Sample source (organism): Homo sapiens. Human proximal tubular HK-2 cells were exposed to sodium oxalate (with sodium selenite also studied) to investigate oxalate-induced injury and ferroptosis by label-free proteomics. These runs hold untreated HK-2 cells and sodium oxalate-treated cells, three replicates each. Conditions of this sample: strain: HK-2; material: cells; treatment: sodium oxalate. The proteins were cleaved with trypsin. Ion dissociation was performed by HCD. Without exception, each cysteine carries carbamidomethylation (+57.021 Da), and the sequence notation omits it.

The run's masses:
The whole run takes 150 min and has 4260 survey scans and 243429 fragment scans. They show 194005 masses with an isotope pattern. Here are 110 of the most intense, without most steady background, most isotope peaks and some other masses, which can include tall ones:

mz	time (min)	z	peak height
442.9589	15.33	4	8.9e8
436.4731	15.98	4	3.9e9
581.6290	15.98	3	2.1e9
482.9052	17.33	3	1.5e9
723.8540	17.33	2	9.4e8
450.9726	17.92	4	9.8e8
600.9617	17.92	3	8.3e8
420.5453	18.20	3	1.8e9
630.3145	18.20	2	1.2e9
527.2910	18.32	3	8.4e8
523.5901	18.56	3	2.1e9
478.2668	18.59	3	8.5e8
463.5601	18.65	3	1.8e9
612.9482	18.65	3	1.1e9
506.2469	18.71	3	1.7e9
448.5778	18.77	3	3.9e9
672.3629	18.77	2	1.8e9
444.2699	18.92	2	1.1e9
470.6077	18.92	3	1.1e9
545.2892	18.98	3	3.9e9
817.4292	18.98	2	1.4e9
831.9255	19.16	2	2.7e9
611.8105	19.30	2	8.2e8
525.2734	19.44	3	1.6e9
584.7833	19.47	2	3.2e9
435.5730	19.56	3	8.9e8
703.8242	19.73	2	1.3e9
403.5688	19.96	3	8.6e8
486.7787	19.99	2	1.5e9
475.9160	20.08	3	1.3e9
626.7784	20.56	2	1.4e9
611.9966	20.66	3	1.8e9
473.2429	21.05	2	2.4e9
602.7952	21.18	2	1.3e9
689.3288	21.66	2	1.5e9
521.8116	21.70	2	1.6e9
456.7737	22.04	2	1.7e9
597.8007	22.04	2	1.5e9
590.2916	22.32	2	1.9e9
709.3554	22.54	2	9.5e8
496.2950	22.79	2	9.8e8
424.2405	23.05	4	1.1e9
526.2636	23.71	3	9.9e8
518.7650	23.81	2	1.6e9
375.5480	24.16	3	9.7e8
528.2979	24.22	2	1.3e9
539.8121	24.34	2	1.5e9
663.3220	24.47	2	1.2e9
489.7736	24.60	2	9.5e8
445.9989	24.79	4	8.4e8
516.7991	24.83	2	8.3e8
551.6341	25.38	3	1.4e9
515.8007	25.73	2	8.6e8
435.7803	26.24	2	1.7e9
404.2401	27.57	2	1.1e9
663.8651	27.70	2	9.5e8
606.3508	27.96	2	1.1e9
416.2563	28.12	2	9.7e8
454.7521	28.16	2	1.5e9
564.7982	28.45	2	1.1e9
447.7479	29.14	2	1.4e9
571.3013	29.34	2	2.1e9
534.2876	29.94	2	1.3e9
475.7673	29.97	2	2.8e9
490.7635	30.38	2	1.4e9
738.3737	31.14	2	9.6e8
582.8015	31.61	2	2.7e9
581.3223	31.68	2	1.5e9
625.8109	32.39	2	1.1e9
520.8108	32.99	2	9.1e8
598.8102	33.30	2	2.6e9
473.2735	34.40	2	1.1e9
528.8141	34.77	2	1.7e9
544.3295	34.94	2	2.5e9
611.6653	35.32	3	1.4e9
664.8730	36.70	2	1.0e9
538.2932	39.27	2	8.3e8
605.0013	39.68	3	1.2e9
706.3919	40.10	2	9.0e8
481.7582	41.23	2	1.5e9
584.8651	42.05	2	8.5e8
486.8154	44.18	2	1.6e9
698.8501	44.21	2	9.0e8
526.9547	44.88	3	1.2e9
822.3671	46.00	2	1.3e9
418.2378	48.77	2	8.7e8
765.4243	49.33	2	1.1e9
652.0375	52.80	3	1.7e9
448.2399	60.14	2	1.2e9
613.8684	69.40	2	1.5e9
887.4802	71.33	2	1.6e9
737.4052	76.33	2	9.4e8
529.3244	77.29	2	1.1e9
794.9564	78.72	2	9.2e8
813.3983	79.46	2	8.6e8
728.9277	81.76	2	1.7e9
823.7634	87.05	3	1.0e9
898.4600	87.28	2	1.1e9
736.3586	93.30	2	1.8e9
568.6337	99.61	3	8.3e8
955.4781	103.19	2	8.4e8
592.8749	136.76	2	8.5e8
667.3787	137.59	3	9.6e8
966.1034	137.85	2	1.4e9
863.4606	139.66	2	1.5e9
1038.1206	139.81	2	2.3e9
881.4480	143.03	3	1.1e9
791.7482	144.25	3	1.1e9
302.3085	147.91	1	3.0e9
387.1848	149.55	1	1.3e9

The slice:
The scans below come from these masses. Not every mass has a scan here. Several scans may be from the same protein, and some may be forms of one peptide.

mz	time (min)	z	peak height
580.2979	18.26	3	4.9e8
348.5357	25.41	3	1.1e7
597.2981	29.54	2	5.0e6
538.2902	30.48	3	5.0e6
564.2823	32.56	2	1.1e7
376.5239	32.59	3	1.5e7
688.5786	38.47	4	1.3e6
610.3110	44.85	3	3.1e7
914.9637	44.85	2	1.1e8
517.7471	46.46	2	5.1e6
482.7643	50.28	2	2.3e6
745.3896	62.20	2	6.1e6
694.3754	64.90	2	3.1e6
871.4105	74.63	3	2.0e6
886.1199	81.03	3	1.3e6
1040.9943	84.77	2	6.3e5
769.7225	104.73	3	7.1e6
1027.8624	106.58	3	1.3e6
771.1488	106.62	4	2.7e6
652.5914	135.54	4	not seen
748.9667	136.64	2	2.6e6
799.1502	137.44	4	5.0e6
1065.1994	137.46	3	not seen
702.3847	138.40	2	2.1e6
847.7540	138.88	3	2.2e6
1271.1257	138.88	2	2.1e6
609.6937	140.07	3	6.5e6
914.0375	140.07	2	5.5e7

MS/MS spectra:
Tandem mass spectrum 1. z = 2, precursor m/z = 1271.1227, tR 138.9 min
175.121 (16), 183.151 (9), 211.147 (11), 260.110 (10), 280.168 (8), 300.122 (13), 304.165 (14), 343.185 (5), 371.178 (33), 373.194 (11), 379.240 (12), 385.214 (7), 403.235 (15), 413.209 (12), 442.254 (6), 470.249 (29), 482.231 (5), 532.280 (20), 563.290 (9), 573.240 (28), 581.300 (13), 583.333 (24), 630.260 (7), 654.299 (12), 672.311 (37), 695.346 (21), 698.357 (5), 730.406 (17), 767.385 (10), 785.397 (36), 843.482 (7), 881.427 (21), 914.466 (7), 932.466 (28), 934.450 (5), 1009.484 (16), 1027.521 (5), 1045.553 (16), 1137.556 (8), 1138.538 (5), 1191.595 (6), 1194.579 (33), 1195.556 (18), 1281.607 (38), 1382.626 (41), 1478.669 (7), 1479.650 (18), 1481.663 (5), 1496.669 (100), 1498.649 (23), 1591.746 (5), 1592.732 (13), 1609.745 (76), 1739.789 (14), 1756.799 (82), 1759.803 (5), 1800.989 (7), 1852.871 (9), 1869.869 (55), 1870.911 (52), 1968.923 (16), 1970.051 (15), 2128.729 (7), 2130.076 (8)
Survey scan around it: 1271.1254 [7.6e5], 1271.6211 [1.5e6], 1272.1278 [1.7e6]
Sequence: SDPLCVLFLNTSGQQWYEVER
Probability correct: 99%
Fragment ions: y1 (175.121); int. PL-CO (183.151); int. PL (211.147); int. CV (260.110); b3 (300.122); y2 (304.165); int. PLC (371.178); int. LCV (373.194); a4 (385.214); y3 (403.235); b4 (413.209); int. PLCV (470.249); y4 (532.280); b5 (573.240); int. PLCVL (583.333); b6-H2O (654.299); b6 (672.311); y5 (695.346); int. PLCVLF (730.406); b7-H2O (767.385); b7 (785.397); y6 (881.427); b8 (932.466); y7 (1009.484); b9 (1045.553); y8 (1137.556); y9 (1194.579); y10 (1281.607); y12-H2O (1478.669)

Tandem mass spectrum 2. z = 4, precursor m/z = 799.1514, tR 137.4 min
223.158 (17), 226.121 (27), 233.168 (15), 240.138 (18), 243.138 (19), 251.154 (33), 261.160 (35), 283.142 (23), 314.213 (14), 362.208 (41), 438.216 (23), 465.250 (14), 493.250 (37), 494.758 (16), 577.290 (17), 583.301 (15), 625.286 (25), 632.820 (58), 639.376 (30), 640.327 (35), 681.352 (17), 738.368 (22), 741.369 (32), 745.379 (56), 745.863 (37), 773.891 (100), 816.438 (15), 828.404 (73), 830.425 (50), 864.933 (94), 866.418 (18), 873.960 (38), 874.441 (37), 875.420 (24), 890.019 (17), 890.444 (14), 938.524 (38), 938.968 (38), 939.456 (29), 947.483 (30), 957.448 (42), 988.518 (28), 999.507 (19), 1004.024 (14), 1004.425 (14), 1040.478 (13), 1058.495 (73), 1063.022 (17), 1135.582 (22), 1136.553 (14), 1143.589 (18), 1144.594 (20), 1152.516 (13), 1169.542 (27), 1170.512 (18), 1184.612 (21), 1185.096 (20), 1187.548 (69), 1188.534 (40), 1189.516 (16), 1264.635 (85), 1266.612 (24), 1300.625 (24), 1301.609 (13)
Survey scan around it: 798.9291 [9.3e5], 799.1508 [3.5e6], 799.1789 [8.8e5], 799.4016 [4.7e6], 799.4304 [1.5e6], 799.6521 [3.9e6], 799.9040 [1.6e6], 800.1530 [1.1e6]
Sequence: HLQMDIHIFEPQGISFLETESTFMTNK
Probability correct: 99%
Fragment ions: a2 (223.158); int. PQ (226.121); int. LE (243.138); b2 (251.154); y2 (261.160); int. PQG (283.142); y3 (362.208); b7²⁺ (438.216); y4 (493.250); b8²⁺ (494.758); b5 (625.286); b10²⁺ (632.820); y5 (640.327); b11²⁺ (681.352); b6 (738.368); y6 (741.369); b12²⁺ (745.379); b13²⁺ (773.891); y7 (828.404); b14²⁺ (830.425); b15-H2O²⁺ (864.933); b7 (875.420); b16-NH3²⁺ (938.968); b16²⁺ (947.483); y8 (957.448); b8 (988.518); b17²⁺ (1004.024); y9-H2O (1040.478); y9 (1058.495); b9 (1135.582); y10-H2O (1169.542); y10-NH3 (1170.512); y10 (1187.548); b10 (1264.635); y11 (1300.625)

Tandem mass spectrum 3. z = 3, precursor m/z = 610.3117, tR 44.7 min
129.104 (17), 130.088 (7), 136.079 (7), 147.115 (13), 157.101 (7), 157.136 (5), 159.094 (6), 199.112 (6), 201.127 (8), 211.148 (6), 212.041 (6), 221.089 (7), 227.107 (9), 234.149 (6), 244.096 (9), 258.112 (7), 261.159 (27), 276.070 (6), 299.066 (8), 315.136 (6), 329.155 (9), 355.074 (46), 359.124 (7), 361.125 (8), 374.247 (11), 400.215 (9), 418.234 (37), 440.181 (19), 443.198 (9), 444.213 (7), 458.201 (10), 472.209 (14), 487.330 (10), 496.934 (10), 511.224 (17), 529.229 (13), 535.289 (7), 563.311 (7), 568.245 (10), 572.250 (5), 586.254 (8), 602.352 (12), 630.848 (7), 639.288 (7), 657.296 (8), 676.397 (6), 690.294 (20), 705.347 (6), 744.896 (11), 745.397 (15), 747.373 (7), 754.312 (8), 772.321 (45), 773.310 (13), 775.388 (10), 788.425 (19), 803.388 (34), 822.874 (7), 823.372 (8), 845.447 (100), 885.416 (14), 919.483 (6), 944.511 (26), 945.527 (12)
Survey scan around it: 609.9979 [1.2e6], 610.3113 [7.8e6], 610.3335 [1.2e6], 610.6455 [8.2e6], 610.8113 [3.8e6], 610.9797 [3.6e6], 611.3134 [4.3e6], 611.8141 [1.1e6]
Sequence: FLILGDIDGLM(+15.99)DEFSK
Probability correct: 90%
Fragment ions: y1-H2O (129.104); y1-NH3 (130.088); y1 (147.115); y2 (234.149); b2 (261.159); b3 (374.247); y7²⁺ (443.198); b4 (487.330); y9²⁺ (529.229); y6-H2O (754.312); y6 (772.321); y7 (885.416); b9 (944.511)

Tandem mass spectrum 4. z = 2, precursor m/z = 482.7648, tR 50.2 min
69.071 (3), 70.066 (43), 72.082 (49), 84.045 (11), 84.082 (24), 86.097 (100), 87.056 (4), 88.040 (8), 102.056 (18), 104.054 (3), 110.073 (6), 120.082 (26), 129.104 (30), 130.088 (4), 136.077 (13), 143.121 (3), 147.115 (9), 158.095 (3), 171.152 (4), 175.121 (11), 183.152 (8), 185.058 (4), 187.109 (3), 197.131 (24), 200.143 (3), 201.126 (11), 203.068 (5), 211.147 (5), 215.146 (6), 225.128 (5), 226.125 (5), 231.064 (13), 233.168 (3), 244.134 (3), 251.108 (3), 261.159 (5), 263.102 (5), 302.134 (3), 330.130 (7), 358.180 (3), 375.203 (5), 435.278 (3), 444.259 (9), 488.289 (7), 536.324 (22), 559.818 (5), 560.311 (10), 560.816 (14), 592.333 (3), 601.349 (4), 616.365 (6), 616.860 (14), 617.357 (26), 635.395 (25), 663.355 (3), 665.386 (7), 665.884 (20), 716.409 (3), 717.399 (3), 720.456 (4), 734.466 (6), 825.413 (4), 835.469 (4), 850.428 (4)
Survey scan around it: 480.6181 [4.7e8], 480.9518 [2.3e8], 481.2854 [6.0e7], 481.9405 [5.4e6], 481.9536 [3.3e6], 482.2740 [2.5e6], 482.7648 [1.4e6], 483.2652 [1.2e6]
Sequence: DDVVTFIR
Probability correct: 98%
Fragment ions: V immonium (72.082); L/I immonium (86.097); a1 (88.040); F immonium (120.082); y1-NH3 (158.095); y1 (175.121); a2 (203.068); b2 (231.064); a3 (302.134); b3 (330.130); y3 (435.278); y4 (536.324); y5 (635.395); y6 (734.466)

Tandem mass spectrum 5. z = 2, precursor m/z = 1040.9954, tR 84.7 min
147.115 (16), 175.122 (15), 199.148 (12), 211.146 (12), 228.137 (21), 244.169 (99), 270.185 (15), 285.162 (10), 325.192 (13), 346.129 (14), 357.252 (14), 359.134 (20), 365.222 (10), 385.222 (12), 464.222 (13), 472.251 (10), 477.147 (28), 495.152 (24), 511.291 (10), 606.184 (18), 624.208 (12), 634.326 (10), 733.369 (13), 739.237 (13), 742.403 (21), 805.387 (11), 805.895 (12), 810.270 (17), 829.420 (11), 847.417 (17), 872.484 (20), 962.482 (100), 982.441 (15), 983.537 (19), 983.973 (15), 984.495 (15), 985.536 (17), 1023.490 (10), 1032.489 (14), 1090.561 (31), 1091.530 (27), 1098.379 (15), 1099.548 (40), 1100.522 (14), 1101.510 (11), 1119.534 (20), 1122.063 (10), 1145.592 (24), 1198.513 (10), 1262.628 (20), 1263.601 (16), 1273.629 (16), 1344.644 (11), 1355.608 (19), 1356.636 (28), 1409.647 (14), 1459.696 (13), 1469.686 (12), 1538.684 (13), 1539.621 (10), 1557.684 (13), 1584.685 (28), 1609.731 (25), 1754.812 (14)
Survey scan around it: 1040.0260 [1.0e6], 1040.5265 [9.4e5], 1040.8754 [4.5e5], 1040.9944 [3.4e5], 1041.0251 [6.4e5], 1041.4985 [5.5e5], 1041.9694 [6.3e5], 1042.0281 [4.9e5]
Sequence: DWGLAEFYHPGQEYNVR
Probability correct: 80%
Fragment ions: y1 (175.122); b3 (359.134); y13²⁺ (805.387); y13²⁺ 13C (805.895); y7-H2O (847.417); y8 (962.482); b8 (982.441); precursor-NH3²⁺ (1032.489); y9 (1099.548); b9-H2O (1101.510); b10-H2O (1198.513); y10 (1262.628); y11 (1409.647); y12 (1538.684); y13 (1609.731)

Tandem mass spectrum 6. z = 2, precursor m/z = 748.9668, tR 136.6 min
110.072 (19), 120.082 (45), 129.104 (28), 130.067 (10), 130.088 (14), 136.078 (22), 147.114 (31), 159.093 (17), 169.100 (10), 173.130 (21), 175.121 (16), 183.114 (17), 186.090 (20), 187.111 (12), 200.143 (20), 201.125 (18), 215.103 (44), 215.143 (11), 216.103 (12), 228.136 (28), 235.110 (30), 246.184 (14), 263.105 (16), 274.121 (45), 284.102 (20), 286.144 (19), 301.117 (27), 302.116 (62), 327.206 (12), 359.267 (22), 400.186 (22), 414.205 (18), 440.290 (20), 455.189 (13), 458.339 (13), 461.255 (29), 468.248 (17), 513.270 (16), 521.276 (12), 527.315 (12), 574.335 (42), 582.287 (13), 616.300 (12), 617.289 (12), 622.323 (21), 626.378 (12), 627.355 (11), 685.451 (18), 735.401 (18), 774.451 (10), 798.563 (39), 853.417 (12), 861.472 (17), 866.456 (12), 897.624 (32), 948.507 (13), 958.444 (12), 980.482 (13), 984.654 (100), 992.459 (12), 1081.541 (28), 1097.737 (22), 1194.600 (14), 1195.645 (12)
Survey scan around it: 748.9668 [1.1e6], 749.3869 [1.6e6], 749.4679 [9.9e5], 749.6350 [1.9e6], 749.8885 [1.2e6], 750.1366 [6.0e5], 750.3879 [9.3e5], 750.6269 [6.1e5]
Sequence: VDANLSVLNLVIVK
Probability correct: 99%
Fragment ions: y1-H2O (129.104); y1-NH3 (130.088); y1 (147.114); a2 (187.111); b2 (215.103); y2 (246.184); b3 (286.144); int. DAN (301.117); int. VLN (327.206); y3 (359.267); b4 (400.186); int. VLNL (440.290); y4 (458.339); b5 (513.270); b6-H2O (582.287); y7 (798.563); y8 (897.624); y9 (984.654); y10 (1097.737)

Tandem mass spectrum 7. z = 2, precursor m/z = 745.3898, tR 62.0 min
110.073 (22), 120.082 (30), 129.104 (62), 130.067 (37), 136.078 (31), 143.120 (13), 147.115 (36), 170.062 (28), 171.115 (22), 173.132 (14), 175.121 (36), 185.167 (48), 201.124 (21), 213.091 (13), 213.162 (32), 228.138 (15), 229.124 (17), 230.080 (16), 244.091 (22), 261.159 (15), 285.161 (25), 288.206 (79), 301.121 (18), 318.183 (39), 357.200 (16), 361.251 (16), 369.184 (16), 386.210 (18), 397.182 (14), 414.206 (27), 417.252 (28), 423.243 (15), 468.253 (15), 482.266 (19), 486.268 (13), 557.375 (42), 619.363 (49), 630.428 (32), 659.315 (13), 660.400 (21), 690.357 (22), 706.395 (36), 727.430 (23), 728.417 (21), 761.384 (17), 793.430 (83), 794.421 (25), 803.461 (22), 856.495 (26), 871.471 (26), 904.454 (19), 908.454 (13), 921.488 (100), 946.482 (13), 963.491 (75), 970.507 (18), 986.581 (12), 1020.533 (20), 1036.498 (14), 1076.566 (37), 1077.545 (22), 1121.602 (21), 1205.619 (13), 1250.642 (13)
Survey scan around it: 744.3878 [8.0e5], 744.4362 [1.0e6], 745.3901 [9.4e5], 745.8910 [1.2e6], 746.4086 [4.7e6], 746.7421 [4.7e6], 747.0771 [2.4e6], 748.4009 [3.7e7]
Sequence: LGNEICLCIVGNK
Probability correct: 99%
Fragment ions: y1-H2O (129.104); a2 (143.120); y1 (147.115); b2 (171.115); y2 (261.159); b3 (285.161); int. GNE (301.121); y3 (318.183); a4 (386.210); b4-NH3 (397.182); b4 (414.206); y4 (417.252); y7 (803.461); y8 (963.491); y9 (1076.566); y10 (1205.619)

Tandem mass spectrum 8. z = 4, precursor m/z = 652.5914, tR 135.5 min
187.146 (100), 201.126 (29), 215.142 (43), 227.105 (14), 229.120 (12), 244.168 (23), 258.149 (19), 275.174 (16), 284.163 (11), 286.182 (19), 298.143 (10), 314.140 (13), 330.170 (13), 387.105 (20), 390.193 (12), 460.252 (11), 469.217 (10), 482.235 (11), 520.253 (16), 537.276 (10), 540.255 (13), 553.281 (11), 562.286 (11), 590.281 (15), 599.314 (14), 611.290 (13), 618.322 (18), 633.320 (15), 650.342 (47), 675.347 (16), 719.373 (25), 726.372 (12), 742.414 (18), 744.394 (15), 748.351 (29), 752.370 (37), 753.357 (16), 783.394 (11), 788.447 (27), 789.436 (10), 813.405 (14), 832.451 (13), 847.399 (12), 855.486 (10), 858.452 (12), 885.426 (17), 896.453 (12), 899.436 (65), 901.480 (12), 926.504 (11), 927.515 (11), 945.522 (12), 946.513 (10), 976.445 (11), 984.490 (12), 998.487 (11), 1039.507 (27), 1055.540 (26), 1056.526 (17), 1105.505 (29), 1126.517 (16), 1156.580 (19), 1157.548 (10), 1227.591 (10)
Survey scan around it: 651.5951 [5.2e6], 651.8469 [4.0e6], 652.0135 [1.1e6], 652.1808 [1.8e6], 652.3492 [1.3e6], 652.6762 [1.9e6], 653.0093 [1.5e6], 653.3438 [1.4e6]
Sequence: STLINSLFLTDLYSPEYPGPSHR
Probability correct: 90%
Fragment ions: b3-H2O (284.163); y9²⁺ (520.253); y14³⁺ (540.255); y5 (553.281); b6-NH3 (599.314); y6-NH3 (633.320); y6 (650.342); y7 (813.405); y9 (1039.507); y10 (1126.517)

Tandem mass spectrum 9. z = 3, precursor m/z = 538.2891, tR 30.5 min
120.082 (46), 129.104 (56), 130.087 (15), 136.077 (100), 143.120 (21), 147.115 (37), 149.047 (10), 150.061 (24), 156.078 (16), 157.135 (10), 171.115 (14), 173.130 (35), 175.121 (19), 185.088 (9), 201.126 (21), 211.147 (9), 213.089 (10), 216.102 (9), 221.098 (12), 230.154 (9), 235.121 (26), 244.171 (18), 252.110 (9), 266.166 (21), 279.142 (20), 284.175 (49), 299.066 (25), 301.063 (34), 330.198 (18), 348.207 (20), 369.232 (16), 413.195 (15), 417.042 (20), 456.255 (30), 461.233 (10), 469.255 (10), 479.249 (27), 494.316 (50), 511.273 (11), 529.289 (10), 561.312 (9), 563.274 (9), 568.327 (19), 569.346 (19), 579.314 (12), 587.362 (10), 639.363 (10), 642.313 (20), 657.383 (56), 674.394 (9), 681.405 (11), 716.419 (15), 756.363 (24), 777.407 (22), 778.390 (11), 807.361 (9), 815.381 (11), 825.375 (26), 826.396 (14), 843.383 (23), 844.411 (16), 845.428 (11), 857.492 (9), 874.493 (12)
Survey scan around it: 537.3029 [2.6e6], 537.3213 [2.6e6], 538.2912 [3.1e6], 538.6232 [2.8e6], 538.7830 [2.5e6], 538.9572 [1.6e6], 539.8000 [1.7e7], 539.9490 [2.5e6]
Sequence: HPLMYNSIYPIHK
Probability correct: 99%
Fragment ions: y1-H2O (129.104); y1-NH3 (130.087); Y immonium (136.077); y1 (147.115); int. SI-CO (173.130); int. SI (201.126); int. PL (211.147); b2 (235.121); y2-H2O (266.166); y2 (284.175); b3-H2O (330.198); b3 (348.207); b7-H2O²⁺ (413.195); b4-H2O (461.233); b4 (479.249); y4 (494.316); int. YPIH (511.273); b5 (642.313); y5 (657.383); b6 (756.363); b7-H2O (825.375); b7 (843.383); y7 (857.492)

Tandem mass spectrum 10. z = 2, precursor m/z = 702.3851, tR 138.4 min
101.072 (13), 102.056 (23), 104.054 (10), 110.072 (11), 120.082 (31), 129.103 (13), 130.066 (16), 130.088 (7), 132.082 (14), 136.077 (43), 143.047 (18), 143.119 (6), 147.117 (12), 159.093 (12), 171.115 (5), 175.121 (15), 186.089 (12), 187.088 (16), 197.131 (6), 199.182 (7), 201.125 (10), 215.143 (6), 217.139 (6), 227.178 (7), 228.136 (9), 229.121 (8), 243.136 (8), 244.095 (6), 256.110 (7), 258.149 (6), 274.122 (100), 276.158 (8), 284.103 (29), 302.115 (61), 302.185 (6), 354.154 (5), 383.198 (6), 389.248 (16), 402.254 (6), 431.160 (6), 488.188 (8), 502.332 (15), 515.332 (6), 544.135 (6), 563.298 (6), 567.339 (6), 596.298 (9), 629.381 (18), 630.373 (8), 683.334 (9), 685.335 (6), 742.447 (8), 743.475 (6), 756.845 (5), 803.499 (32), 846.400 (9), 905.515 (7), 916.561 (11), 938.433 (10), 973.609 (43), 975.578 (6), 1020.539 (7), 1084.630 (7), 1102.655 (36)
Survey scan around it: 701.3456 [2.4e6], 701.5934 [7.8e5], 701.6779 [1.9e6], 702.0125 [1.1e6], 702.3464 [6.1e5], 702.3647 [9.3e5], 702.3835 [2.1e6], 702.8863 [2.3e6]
Sequence: DWEGLTSLLLEK
Probability correct: 99%
Fragment ions: E immonium (102.056); y1-H2O (129.103); y1-NH3 (130.088); int. GL-CO (143.119); y1 (147.117); W immonium (159.093); int. GL (171.115); int. LT-H2O (197.131); int. LL-CO (199.182); int. SL (201.125); int. LT (215.143); int. LL (227.178); int. LE (243.136); y2-H2O (258.149); a2 (274.122); y2 (276.158); b2-H2O (284.103); b2 (302.115); y3 (389.248); y7²⁺ (402.254); b3 (431.160); b4 (488.188); y4 (502.332); y7 (803.499); y8 (916.561); y9 (973.609); y10-H2O (1084.630); y10 (1102.655)

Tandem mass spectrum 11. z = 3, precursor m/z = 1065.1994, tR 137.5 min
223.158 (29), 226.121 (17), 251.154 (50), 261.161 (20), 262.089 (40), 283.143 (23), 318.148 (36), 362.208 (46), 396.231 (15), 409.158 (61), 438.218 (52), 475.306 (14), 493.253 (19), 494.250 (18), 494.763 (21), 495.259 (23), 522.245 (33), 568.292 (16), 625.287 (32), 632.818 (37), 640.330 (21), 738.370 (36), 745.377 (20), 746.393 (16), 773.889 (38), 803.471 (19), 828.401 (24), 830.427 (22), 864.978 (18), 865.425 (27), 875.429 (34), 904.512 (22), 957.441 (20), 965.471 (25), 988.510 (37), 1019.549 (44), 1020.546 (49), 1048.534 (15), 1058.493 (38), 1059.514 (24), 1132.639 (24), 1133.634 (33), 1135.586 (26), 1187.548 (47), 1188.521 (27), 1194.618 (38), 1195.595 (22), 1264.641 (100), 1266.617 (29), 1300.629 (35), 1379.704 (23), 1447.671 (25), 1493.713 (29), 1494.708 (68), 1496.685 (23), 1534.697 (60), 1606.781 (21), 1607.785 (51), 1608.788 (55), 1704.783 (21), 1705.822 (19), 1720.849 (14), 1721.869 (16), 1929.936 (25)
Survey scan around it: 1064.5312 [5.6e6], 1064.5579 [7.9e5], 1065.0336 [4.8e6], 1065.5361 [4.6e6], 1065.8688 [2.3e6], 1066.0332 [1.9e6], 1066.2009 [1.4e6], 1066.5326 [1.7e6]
The same neutral mass as scan 2, in a different charge state and at about the same time. Shared peaks include that scan's y3, y4, y5, y7, y8, y9, y10 and y11.
Sequence: HLQMDIHIFEPQGISFLETESTFMTNK
Probability correct: 99%
Fragment ions: a2 (223.158); int. PQ (226.121); b2 (251.154); y2 (261.161); int. PQG (283.143); y3 (362.208); int. PQGI (396.231); b7²⁺ (438.218); y4 (493.253); b8²⁺ (494.763); b9²⁺ (568.292); b5 (625.287); b10²⁺ (632.818); y5 (640.330); b6 (738.370); b12²⁺ (745.377); b13²⁺ (773.889); y7 (828.401); b14²⁺ (830.427); b15-NH3²⁺ (865.425); b7 (875.429); y8 (957.441); y17²⁺ (965.471); b8 (988.510); y9 (1058.493); precursor-NH3³⁺ (1059.514); b9 (1135.586); y10 (1187.548); b10 (1264.641); y11 (1300.629); y12 (1447.671); y13 (1534.697); y17 (1929.936)

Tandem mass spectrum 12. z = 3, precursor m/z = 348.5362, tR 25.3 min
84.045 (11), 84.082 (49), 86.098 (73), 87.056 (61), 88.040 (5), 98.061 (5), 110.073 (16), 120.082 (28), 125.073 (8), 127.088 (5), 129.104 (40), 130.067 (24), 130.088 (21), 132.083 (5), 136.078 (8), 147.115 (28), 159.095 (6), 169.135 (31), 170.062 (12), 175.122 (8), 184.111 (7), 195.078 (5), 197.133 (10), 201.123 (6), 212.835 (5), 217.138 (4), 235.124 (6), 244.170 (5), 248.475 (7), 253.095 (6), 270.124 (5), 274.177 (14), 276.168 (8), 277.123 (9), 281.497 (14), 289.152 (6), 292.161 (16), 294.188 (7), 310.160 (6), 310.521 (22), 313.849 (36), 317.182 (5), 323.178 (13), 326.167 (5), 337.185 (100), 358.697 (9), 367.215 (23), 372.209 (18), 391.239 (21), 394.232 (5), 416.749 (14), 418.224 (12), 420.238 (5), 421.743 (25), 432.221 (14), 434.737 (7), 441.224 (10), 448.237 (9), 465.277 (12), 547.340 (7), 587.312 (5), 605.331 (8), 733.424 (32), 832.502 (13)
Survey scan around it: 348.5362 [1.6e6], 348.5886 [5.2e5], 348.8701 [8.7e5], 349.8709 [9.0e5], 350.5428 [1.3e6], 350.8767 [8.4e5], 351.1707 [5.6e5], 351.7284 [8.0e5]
Sequence: NPVWRPFK
Probability correct: 99%
Fragment ions: K-NH3 immonium (84.082); a1 (87.056); F immonium (120.082); y1-H2O (129.104); y1-NH3 (130.088); y1 (147.115); W immonium (159.095); a2 (184.111); b2-NH3 (195.078); y4²⁺ (274.177); y2 (294.188); y7³⁺ (310.521); y5-NH3²⁺ (358.697); y5²⁺ (367.215); y3 (391.239); y6²⁺ (416.749); y7²⁺ (465.277); y4 (547.340); int. WRPF (587.312); y5 (733.424); y6 (832.502)

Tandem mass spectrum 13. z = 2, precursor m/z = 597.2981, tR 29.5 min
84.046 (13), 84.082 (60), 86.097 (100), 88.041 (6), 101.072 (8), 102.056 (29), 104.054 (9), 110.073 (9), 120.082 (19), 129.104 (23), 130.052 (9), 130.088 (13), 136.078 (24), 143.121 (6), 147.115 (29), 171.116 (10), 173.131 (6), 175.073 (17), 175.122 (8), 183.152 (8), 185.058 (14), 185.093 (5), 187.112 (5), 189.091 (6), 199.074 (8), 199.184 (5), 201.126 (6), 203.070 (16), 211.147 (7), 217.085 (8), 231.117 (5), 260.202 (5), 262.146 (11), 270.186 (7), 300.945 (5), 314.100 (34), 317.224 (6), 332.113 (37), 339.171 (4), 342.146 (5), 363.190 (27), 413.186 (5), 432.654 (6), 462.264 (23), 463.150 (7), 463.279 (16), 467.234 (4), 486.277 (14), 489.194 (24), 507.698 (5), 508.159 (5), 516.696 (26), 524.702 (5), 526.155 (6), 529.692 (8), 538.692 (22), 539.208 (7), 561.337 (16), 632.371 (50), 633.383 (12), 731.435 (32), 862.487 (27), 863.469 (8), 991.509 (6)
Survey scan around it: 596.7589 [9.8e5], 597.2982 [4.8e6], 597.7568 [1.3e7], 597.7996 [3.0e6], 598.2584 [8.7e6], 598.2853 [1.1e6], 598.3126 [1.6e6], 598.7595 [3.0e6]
Sequence: DSEMVAVVTDK
Probability correct: 99%
Fragment ions: E-H2O immonium (84.046); K-NH3 immonium (84.082); a1 (88.041); E immonium (102.056); M immonium (104.054); y1-H2O (129.104); y1-NH3 (130.088); y1 (147.115); a2 (175.073); b2-H2O (185.058); b2 (203.070); y2 (262.146); int. VAV (270.186); b3-H2O (314.100); b3 (332.113); y3 (363.190); y4 (462.264); b4 (463.150); y5 (561.337); y6 (632.371); y7 (731.435); y8 (862.487); y9 (991.509)

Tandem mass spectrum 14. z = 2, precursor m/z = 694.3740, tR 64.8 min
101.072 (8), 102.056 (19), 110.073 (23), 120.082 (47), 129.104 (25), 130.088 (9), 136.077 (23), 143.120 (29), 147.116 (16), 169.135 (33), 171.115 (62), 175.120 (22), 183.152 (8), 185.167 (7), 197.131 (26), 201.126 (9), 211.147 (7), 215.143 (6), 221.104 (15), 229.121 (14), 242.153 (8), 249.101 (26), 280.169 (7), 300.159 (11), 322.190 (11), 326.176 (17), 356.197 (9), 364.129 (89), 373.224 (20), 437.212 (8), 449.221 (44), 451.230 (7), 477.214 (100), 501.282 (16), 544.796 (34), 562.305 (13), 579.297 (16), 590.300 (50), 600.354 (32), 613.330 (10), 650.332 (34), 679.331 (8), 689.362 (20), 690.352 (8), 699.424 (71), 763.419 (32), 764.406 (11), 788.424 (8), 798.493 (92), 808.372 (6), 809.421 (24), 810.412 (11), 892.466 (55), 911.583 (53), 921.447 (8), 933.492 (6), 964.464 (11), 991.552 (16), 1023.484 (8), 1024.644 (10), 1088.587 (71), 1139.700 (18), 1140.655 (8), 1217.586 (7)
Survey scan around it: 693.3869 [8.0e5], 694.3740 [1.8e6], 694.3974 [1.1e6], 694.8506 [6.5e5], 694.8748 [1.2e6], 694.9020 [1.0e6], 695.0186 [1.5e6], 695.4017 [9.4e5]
Sequence: VAEPVELAQEFR
Probability correct: 99%
Fragment ions: Q immonium (101.072); E immonium (102.056); F immonium (120.082); a2 (143.120); b2 (171.115); y1 (175.120); b3 (300.159); y2 (322.190); int. EPV (326.176); y3 (451.230); y9²⁺ (544.796); y4 (579.297); y5 (650.332); y6 (763.419); y7 (892.466); y9 (1088.587)

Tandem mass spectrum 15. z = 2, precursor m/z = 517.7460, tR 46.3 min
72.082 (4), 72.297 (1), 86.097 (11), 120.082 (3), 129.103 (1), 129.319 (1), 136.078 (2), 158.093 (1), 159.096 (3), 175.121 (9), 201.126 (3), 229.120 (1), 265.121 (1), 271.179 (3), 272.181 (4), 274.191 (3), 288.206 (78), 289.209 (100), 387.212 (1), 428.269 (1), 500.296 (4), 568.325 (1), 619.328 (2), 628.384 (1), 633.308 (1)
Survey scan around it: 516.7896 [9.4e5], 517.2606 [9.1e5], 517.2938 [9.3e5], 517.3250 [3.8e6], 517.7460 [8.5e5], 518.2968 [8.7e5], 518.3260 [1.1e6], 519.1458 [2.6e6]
Sequence: DGGWMVDVR
Probability correct: 60%
Fragment ions: V immonium (72.082); y1-NH3 (158.093); y1 (175.121); y2 (274.191); y5 (619.328)

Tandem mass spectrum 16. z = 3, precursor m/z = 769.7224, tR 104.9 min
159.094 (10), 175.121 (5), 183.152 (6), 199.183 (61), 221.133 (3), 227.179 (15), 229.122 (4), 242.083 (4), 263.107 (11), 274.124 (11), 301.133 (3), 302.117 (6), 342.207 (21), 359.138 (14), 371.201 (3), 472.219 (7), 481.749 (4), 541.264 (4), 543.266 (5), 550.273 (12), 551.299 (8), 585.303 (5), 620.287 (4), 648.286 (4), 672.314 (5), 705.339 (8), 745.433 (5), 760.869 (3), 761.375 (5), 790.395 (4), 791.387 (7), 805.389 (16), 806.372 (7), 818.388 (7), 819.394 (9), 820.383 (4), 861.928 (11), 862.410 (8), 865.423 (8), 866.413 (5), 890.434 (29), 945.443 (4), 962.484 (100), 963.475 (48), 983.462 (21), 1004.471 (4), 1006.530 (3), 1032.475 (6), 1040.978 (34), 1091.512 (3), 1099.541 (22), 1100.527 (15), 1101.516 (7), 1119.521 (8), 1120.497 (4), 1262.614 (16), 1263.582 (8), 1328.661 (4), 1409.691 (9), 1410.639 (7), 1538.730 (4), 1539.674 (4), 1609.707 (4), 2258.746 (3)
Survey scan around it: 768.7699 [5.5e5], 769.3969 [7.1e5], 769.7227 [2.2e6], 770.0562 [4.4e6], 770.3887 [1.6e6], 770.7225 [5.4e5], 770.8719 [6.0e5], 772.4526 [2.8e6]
Sequence: LIDWGLAEFYHPGQEYNVR
Probability correct: 99%
Fragment ions: W immonium (159.094); y1 (175.121); a2 (199.183); b2 (227.179); int. ID (229.122); int. DW-CO (274.124); int. YH (301.133); int. DW (302.117); b3 (342.207); int. DWG (359.138); y3-NH3 (371.201); y8²⁺ (481.749); y9-H2O²⁺ (541.264); y9²⁺ (550.273); y4 (551.299); b5 (585.303); y11²⁺ (705.339); y12-H2O²⁺ (760.869); y12-H2O²⁺ 13C (761.375); y6-H2O (790.395); y6-NH3 (791.387); y13²⁺ (805.389); y14²⁺ (861.928); y7 (865.423); y15²⁺ (890.434); y8-NH3 (945.443); y8 (962.484); y16²⁺ (983.462); y17-NH3²⁺ (1032.475); y17²⁺ (1040.978); y9 (1099.541); y10 (1262.614); y11 (1409.691); y12 (1538.730)

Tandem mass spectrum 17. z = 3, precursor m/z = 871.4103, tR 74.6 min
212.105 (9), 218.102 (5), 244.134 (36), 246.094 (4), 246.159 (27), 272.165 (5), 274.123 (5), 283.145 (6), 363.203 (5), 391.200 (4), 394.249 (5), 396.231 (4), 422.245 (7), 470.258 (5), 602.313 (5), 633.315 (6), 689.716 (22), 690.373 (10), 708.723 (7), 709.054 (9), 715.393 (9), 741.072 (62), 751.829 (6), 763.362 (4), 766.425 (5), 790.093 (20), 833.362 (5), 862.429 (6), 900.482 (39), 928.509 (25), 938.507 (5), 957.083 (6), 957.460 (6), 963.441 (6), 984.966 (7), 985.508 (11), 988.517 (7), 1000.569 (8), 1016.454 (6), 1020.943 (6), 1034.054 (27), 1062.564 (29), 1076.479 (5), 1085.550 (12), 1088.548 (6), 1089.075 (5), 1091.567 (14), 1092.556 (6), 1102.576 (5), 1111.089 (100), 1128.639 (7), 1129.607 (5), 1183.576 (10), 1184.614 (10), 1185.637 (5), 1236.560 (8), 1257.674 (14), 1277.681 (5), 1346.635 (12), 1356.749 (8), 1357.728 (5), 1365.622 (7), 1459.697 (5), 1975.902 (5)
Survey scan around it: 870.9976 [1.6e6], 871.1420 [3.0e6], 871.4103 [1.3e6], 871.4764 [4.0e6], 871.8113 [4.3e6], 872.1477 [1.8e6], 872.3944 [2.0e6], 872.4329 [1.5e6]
Sequence: NMEGVLTDADCESVYPVVYASHR
Probability correct: 60%
Fragment ions: a2 (218.102); b2 (246.094); y4 (470.258); y5 (633.315); y8 (928.509); y17²⁺ (984.966); y9 (1091.567); y11 (1277.681)
Apparently also in the isolation window: LASIVEQVSVLQNQGR (2+), giving b3 (272.165); y6 (715.393); y9 (1000.569); y11 (1257.674)

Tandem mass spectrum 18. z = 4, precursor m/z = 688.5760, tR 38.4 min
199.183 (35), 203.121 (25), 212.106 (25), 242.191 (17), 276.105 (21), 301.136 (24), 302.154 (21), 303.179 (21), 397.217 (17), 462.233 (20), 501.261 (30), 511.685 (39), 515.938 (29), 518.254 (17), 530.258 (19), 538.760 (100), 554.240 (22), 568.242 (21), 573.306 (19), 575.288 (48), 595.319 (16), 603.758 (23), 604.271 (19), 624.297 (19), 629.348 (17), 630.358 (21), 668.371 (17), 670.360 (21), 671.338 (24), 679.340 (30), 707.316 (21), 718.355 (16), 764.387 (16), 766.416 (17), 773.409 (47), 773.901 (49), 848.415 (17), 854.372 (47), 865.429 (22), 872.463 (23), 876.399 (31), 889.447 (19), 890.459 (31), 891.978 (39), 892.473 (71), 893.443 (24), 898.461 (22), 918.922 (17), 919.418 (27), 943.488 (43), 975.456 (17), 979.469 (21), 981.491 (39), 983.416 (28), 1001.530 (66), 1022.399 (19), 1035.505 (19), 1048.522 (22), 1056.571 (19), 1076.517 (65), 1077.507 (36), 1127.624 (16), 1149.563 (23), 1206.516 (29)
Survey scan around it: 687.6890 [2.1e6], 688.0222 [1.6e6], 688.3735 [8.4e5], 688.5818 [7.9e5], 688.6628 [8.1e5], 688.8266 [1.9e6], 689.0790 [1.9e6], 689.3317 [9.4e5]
Sequence: DN(-17.03)GEFSHHDLAPALDTGTTEEDRLK
Probability correct: 35%
Fragment ions: b9²⁺ (511.685); y14³⁺ (515.938); y10²⁺ (575.288); y11-NH3²⁺ (624.297); y14-H2O²⁺ (764.387); y7-H2O (872.463); y7 (890.459); y9 (1048.522); y10 (1149.563)

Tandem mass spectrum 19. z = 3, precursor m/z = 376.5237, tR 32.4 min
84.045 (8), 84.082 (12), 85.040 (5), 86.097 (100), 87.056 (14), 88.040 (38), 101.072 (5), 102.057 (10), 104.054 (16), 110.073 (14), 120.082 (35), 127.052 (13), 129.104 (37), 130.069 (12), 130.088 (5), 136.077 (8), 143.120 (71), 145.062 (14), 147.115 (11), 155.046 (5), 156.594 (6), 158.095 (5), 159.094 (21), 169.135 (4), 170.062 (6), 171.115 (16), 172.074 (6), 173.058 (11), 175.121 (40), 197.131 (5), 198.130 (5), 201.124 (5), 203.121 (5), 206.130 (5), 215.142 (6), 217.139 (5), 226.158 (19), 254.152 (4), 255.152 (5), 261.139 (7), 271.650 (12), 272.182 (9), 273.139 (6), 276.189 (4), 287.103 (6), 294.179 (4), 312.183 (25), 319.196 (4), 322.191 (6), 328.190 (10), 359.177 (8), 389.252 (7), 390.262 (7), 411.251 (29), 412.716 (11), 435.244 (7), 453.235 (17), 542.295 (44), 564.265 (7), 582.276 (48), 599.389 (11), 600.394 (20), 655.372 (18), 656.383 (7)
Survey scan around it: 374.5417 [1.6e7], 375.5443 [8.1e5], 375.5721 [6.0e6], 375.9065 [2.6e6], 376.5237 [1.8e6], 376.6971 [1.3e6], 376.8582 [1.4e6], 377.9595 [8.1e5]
Sequence: DGNWLMVHR
Probability correct: 99%
Fragment ions: L/I immonium (86.097); N immonium (87.056); a1 (88.040); M immonium (104.054); H immonium (110.073); a2 (145.062); b2-H2O (155.046); y2²⁺ (156.594); y1-NH3 (158.095); W immonium (159.094); int. GN (172.074); b2 (173.058); y1 (175.121); y3²⁺ (206.130); y4²⁺ (271.650); b3 (287.103); y2 (312.183); y5²⁺ (328.190); y3 (411.251); y6-NH3²⁺ (412.716); y4 (542.295); y5 (655.372)

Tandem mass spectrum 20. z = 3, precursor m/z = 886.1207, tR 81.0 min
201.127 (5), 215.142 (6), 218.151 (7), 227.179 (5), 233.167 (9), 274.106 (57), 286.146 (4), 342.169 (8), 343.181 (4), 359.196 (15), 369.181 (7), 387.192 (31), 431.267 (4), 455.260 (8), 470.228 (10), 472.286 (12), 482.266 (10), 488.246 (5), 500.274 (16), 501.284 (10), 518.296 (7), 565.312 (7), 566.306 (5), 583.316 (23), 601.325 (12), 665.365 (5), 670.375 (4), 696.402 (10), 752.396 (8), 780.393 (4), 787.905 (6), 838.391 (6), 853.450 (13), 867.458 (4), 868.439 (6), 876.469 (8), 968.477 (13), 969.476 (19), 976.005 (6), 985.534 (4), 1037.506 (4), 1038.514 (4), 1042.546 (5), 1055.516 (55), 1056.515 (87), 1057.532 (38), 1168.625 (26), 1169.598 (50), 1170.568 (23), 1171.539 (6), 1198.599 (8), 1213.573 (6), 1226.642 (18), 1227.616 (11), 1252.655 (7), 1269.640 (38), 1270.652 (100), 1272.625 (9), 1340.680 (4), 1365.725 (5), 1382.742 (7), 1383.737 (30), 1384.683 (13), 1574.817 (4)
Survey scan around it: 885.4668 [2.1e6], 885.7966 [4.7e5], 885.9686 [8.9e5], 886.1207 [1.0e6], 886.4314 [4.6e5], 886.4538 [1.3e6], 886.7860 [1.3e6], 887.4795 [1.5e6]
Sequence: FLGPQYFQTPHNPSGPGLGNQLMR
Probability correct: 90%
Fragment ions: a2 (233.167); y21³⁺ (780.393); y15²⁺ (787.905); y18²⁺ (976.005); y9 (985.534); y10 (1042.546); b20²⁺ (1055.516); y19²⁺ (1057.532); y22²⁺ (1198.599); y12 (1226.642); y13 (1340.680); y15 (1574.817)

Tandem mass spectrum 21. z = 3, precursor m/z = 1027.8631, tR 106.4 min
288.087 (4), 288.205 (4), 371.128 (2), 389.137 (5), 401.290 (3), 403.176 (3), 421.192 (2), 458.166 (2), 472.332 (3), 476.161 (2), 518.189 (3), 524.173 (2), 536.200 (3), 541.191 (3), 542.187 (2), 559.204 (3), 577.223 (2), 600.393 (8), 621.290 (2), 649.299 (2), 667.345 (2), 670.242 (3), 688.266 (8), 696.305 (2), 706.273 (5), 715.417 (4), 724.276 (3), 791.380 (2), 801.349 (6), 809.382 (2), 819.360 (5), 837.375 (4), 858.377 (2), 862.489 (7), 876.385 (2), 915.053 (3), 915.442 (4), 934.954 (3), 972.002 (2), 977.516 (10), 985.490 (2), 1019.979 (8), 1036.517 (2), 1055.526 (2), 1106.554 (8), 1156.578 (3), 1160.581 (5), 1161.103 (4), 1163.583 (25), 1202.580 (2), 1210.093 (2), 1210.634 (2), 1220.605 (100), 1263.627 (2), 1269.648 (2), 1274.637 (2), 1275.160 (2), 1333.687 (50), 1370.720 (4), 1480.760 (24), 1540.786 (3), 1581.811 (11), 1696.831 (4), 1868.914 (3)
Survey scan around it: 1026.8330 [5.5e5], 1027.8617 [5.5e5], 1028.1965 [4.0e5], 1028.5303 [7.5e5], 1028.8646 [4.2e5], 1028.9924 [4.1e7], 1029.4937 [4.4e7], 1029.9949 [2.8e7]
Sequence: FSWIEVTFENPQVQIHASPEHVVMTR
Probability correct: 90%
Fragment ions: b3-H2O (403.176); b3 (421.192); y17²⁺ (972.002); y18²⁺ (1036.517); y9 (1055.526); y20²⁺ (1160.581); y21²⁺ (1210.093); y11 (1263.627); y22²⁺ (1274.637)

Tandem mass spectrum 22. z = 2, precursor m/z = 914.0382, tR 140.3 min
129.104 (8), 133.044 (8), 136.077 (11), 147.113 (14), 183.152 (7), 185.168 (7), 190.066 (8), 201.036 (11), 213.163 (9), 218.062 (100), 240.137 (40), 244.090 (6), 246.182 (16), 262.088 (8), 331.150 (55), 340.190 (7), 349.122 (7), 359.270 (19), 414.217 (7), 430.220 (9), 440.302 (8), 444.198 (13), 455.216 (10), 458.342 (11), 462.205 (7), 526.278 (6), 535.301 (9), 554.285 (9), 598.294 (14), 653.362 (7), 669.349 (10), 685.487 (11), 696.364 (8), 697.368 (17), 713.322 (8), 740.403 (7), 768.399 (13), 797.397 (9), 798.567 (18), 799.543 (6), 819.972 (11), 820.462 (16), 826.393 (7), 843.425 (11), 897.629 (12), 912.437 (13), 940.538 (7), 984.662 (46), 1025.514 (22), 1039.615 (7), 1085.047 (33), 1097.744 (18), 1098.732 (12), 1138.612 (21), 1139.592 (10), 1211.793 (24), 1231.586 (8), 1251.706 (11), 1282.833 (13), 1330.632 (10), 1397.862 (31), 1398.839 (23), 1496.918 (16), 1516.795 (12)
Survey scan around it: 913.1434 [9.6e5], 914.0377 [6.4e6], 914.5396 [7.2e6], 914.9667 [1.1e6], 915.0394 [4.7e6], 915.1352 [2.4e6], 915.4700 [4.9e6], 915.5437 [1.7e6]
Against scan 6, the neutral mass is about 330.14 Da heavier. The peaks in common include scan 6's y1, y2, y3, y4, y7, y8, y9 and y10. Shifted by that mass: scan 6's b5 to 843.425 (b8 here).
Sequence: GCIVDANLSVLNLVIVK
Probability correct: 99%
Fragment ions: y1-H2O (129.104); C(cam) immonium (133.044); y1 (147.113); int. IV-CO (185.168); a2 (190.066); int. IV (213.163); b2 (218.062); y2 (246.182); b3 (331.150); y3 (359.270); b4 (430.220); y4 (458.342); y7 (798.567); b8-NH3 (826.393); b8 (843.425); y8 (897.629); b9-H2O (912.437); y9 (984.662); y10 (1097.744); y11 (1211.793); y12 (1282.833); y13 (1397.862); y14 (1496.918)

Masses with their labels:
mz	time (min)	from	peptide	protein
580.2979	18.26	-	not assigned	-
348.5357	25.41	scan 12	NPVWRPFK	CPNE3
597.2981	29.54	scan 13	DSEMVAVVTDK	SEMA3C
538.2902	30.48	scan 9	HPLMYNSIYPIHK	SEMA3C
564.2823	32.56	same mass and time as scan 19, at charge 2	DGNWLMVHR	CPNE3
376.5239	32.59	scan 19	DGNWLMVHR	CPNE3
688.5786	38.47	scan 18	DN(-17.03)GEFSHHDLAPALDTGTTEEDRLK (only a guess)	NUP107, if the peptide is right
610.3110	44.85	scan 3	FLILGDIDGLM(+15.99)DEFSK	NUP107
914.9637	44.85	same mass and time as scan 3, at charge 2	FLILGDIDGLM(+15.99)DEFSK	NUP107
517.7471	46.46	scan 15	DGGWMVDVR (uncertain)	NUP107, if the peptide is right
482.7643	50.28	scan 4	DDVVTFIR	SEMA3C
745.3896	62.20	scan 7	LGNEICLCIVGNK	RAB21
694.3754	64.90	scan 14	VAEPVELAQEFR	NDUFS3
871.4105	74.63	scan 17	NMEGVLTDADCESVYPVVYASHR (uncertain)	STAG3, if the peptide is right
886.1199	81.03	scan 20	FLGPQYFQTPHNPSGPGLGNQLMR	STAG3
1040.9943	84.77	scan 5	DWGLAEFYHPGQEYNVR (uncertain)	CSNK2A1 (or a close relative), if the peptide is right
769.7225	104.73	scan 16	LIDWGLAEFYHPGQEYNVR	CSNK2A1 (or a close relative)
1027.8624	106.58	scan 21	FSWIEVTFENPQVQIHASPEHVVMTR	ITIH4 of Bos taurus, a contaminant
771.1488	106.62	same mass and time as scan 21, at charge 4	FSWIEVTFENPQVQIHASPEHVVMTR	ITIH4 of Bos taurus, a contaminant
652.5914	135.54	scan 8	STLINSLFLTDLYSPEYPGPSHR	SEPTIN7
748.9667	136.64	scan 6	VDANLSVLNLVIVK	RPS6
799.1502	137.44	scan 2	HLQMDIHIFEPQGISFLETESTFMTNK	ITIH4 of Bos taurus, a contaminant
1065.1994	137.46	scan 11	HLQMDIHIFEPQGISFLETESTFMTNK	ITIH4 of Bos taurus, a contaminant
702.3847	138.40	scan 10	DWEGLTSLLLEK	STAG3 (or a close relative)
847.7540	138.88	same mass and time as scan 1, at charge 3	SDPLCVLFLNTSGQQWYEVER	CPNE3
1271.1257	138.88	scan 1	SDPLCVLFLNTSGQQWYEVER	CPNE3
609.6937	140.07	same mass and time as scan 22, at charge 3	GCIVDANLSVLNLVIVK	RPS6
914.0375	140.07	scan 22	GCIVDANLSVLNLVIVK	RPS6

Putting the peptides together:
- Scans 1, 12 and 19: 3 peptides of Copine-3 (CPNE3, O75131). These scans cover residues 27-47, 171-179 and 188-195 of its 537 residues.
- Scans 2, 11 and 21: 2 peptides of Inter-alpha-trypsin inhibitor heavy chain H4 (ITIH4, Q3T052, Bos taurus), a common contaminant. These scans cover residues 172-198 and 766-791 of its 916 residues.
- Scans 4, 9 and 13: 3 peptides of Semaphorin-3C (SEMA3C, Q99985). These scans cover residues 395-402, 404-416 and 663-673 of its 751 residues.
- Scans 6 and 22: 2 peptides of Small ribosomal subunit protein eS6 (RPS6, P62753). These scans cover residues 99-115 of its 249 residues.
- Scans 10 and 20: 2 peptides of Cohesin subunit SA-3 (STAG3, Q9UJ98). These scans cover residues 511-522 and 1149-1172 of its 1225 residues. 1 of the peptides could also come from a close relative. Scan 17 may belong here too.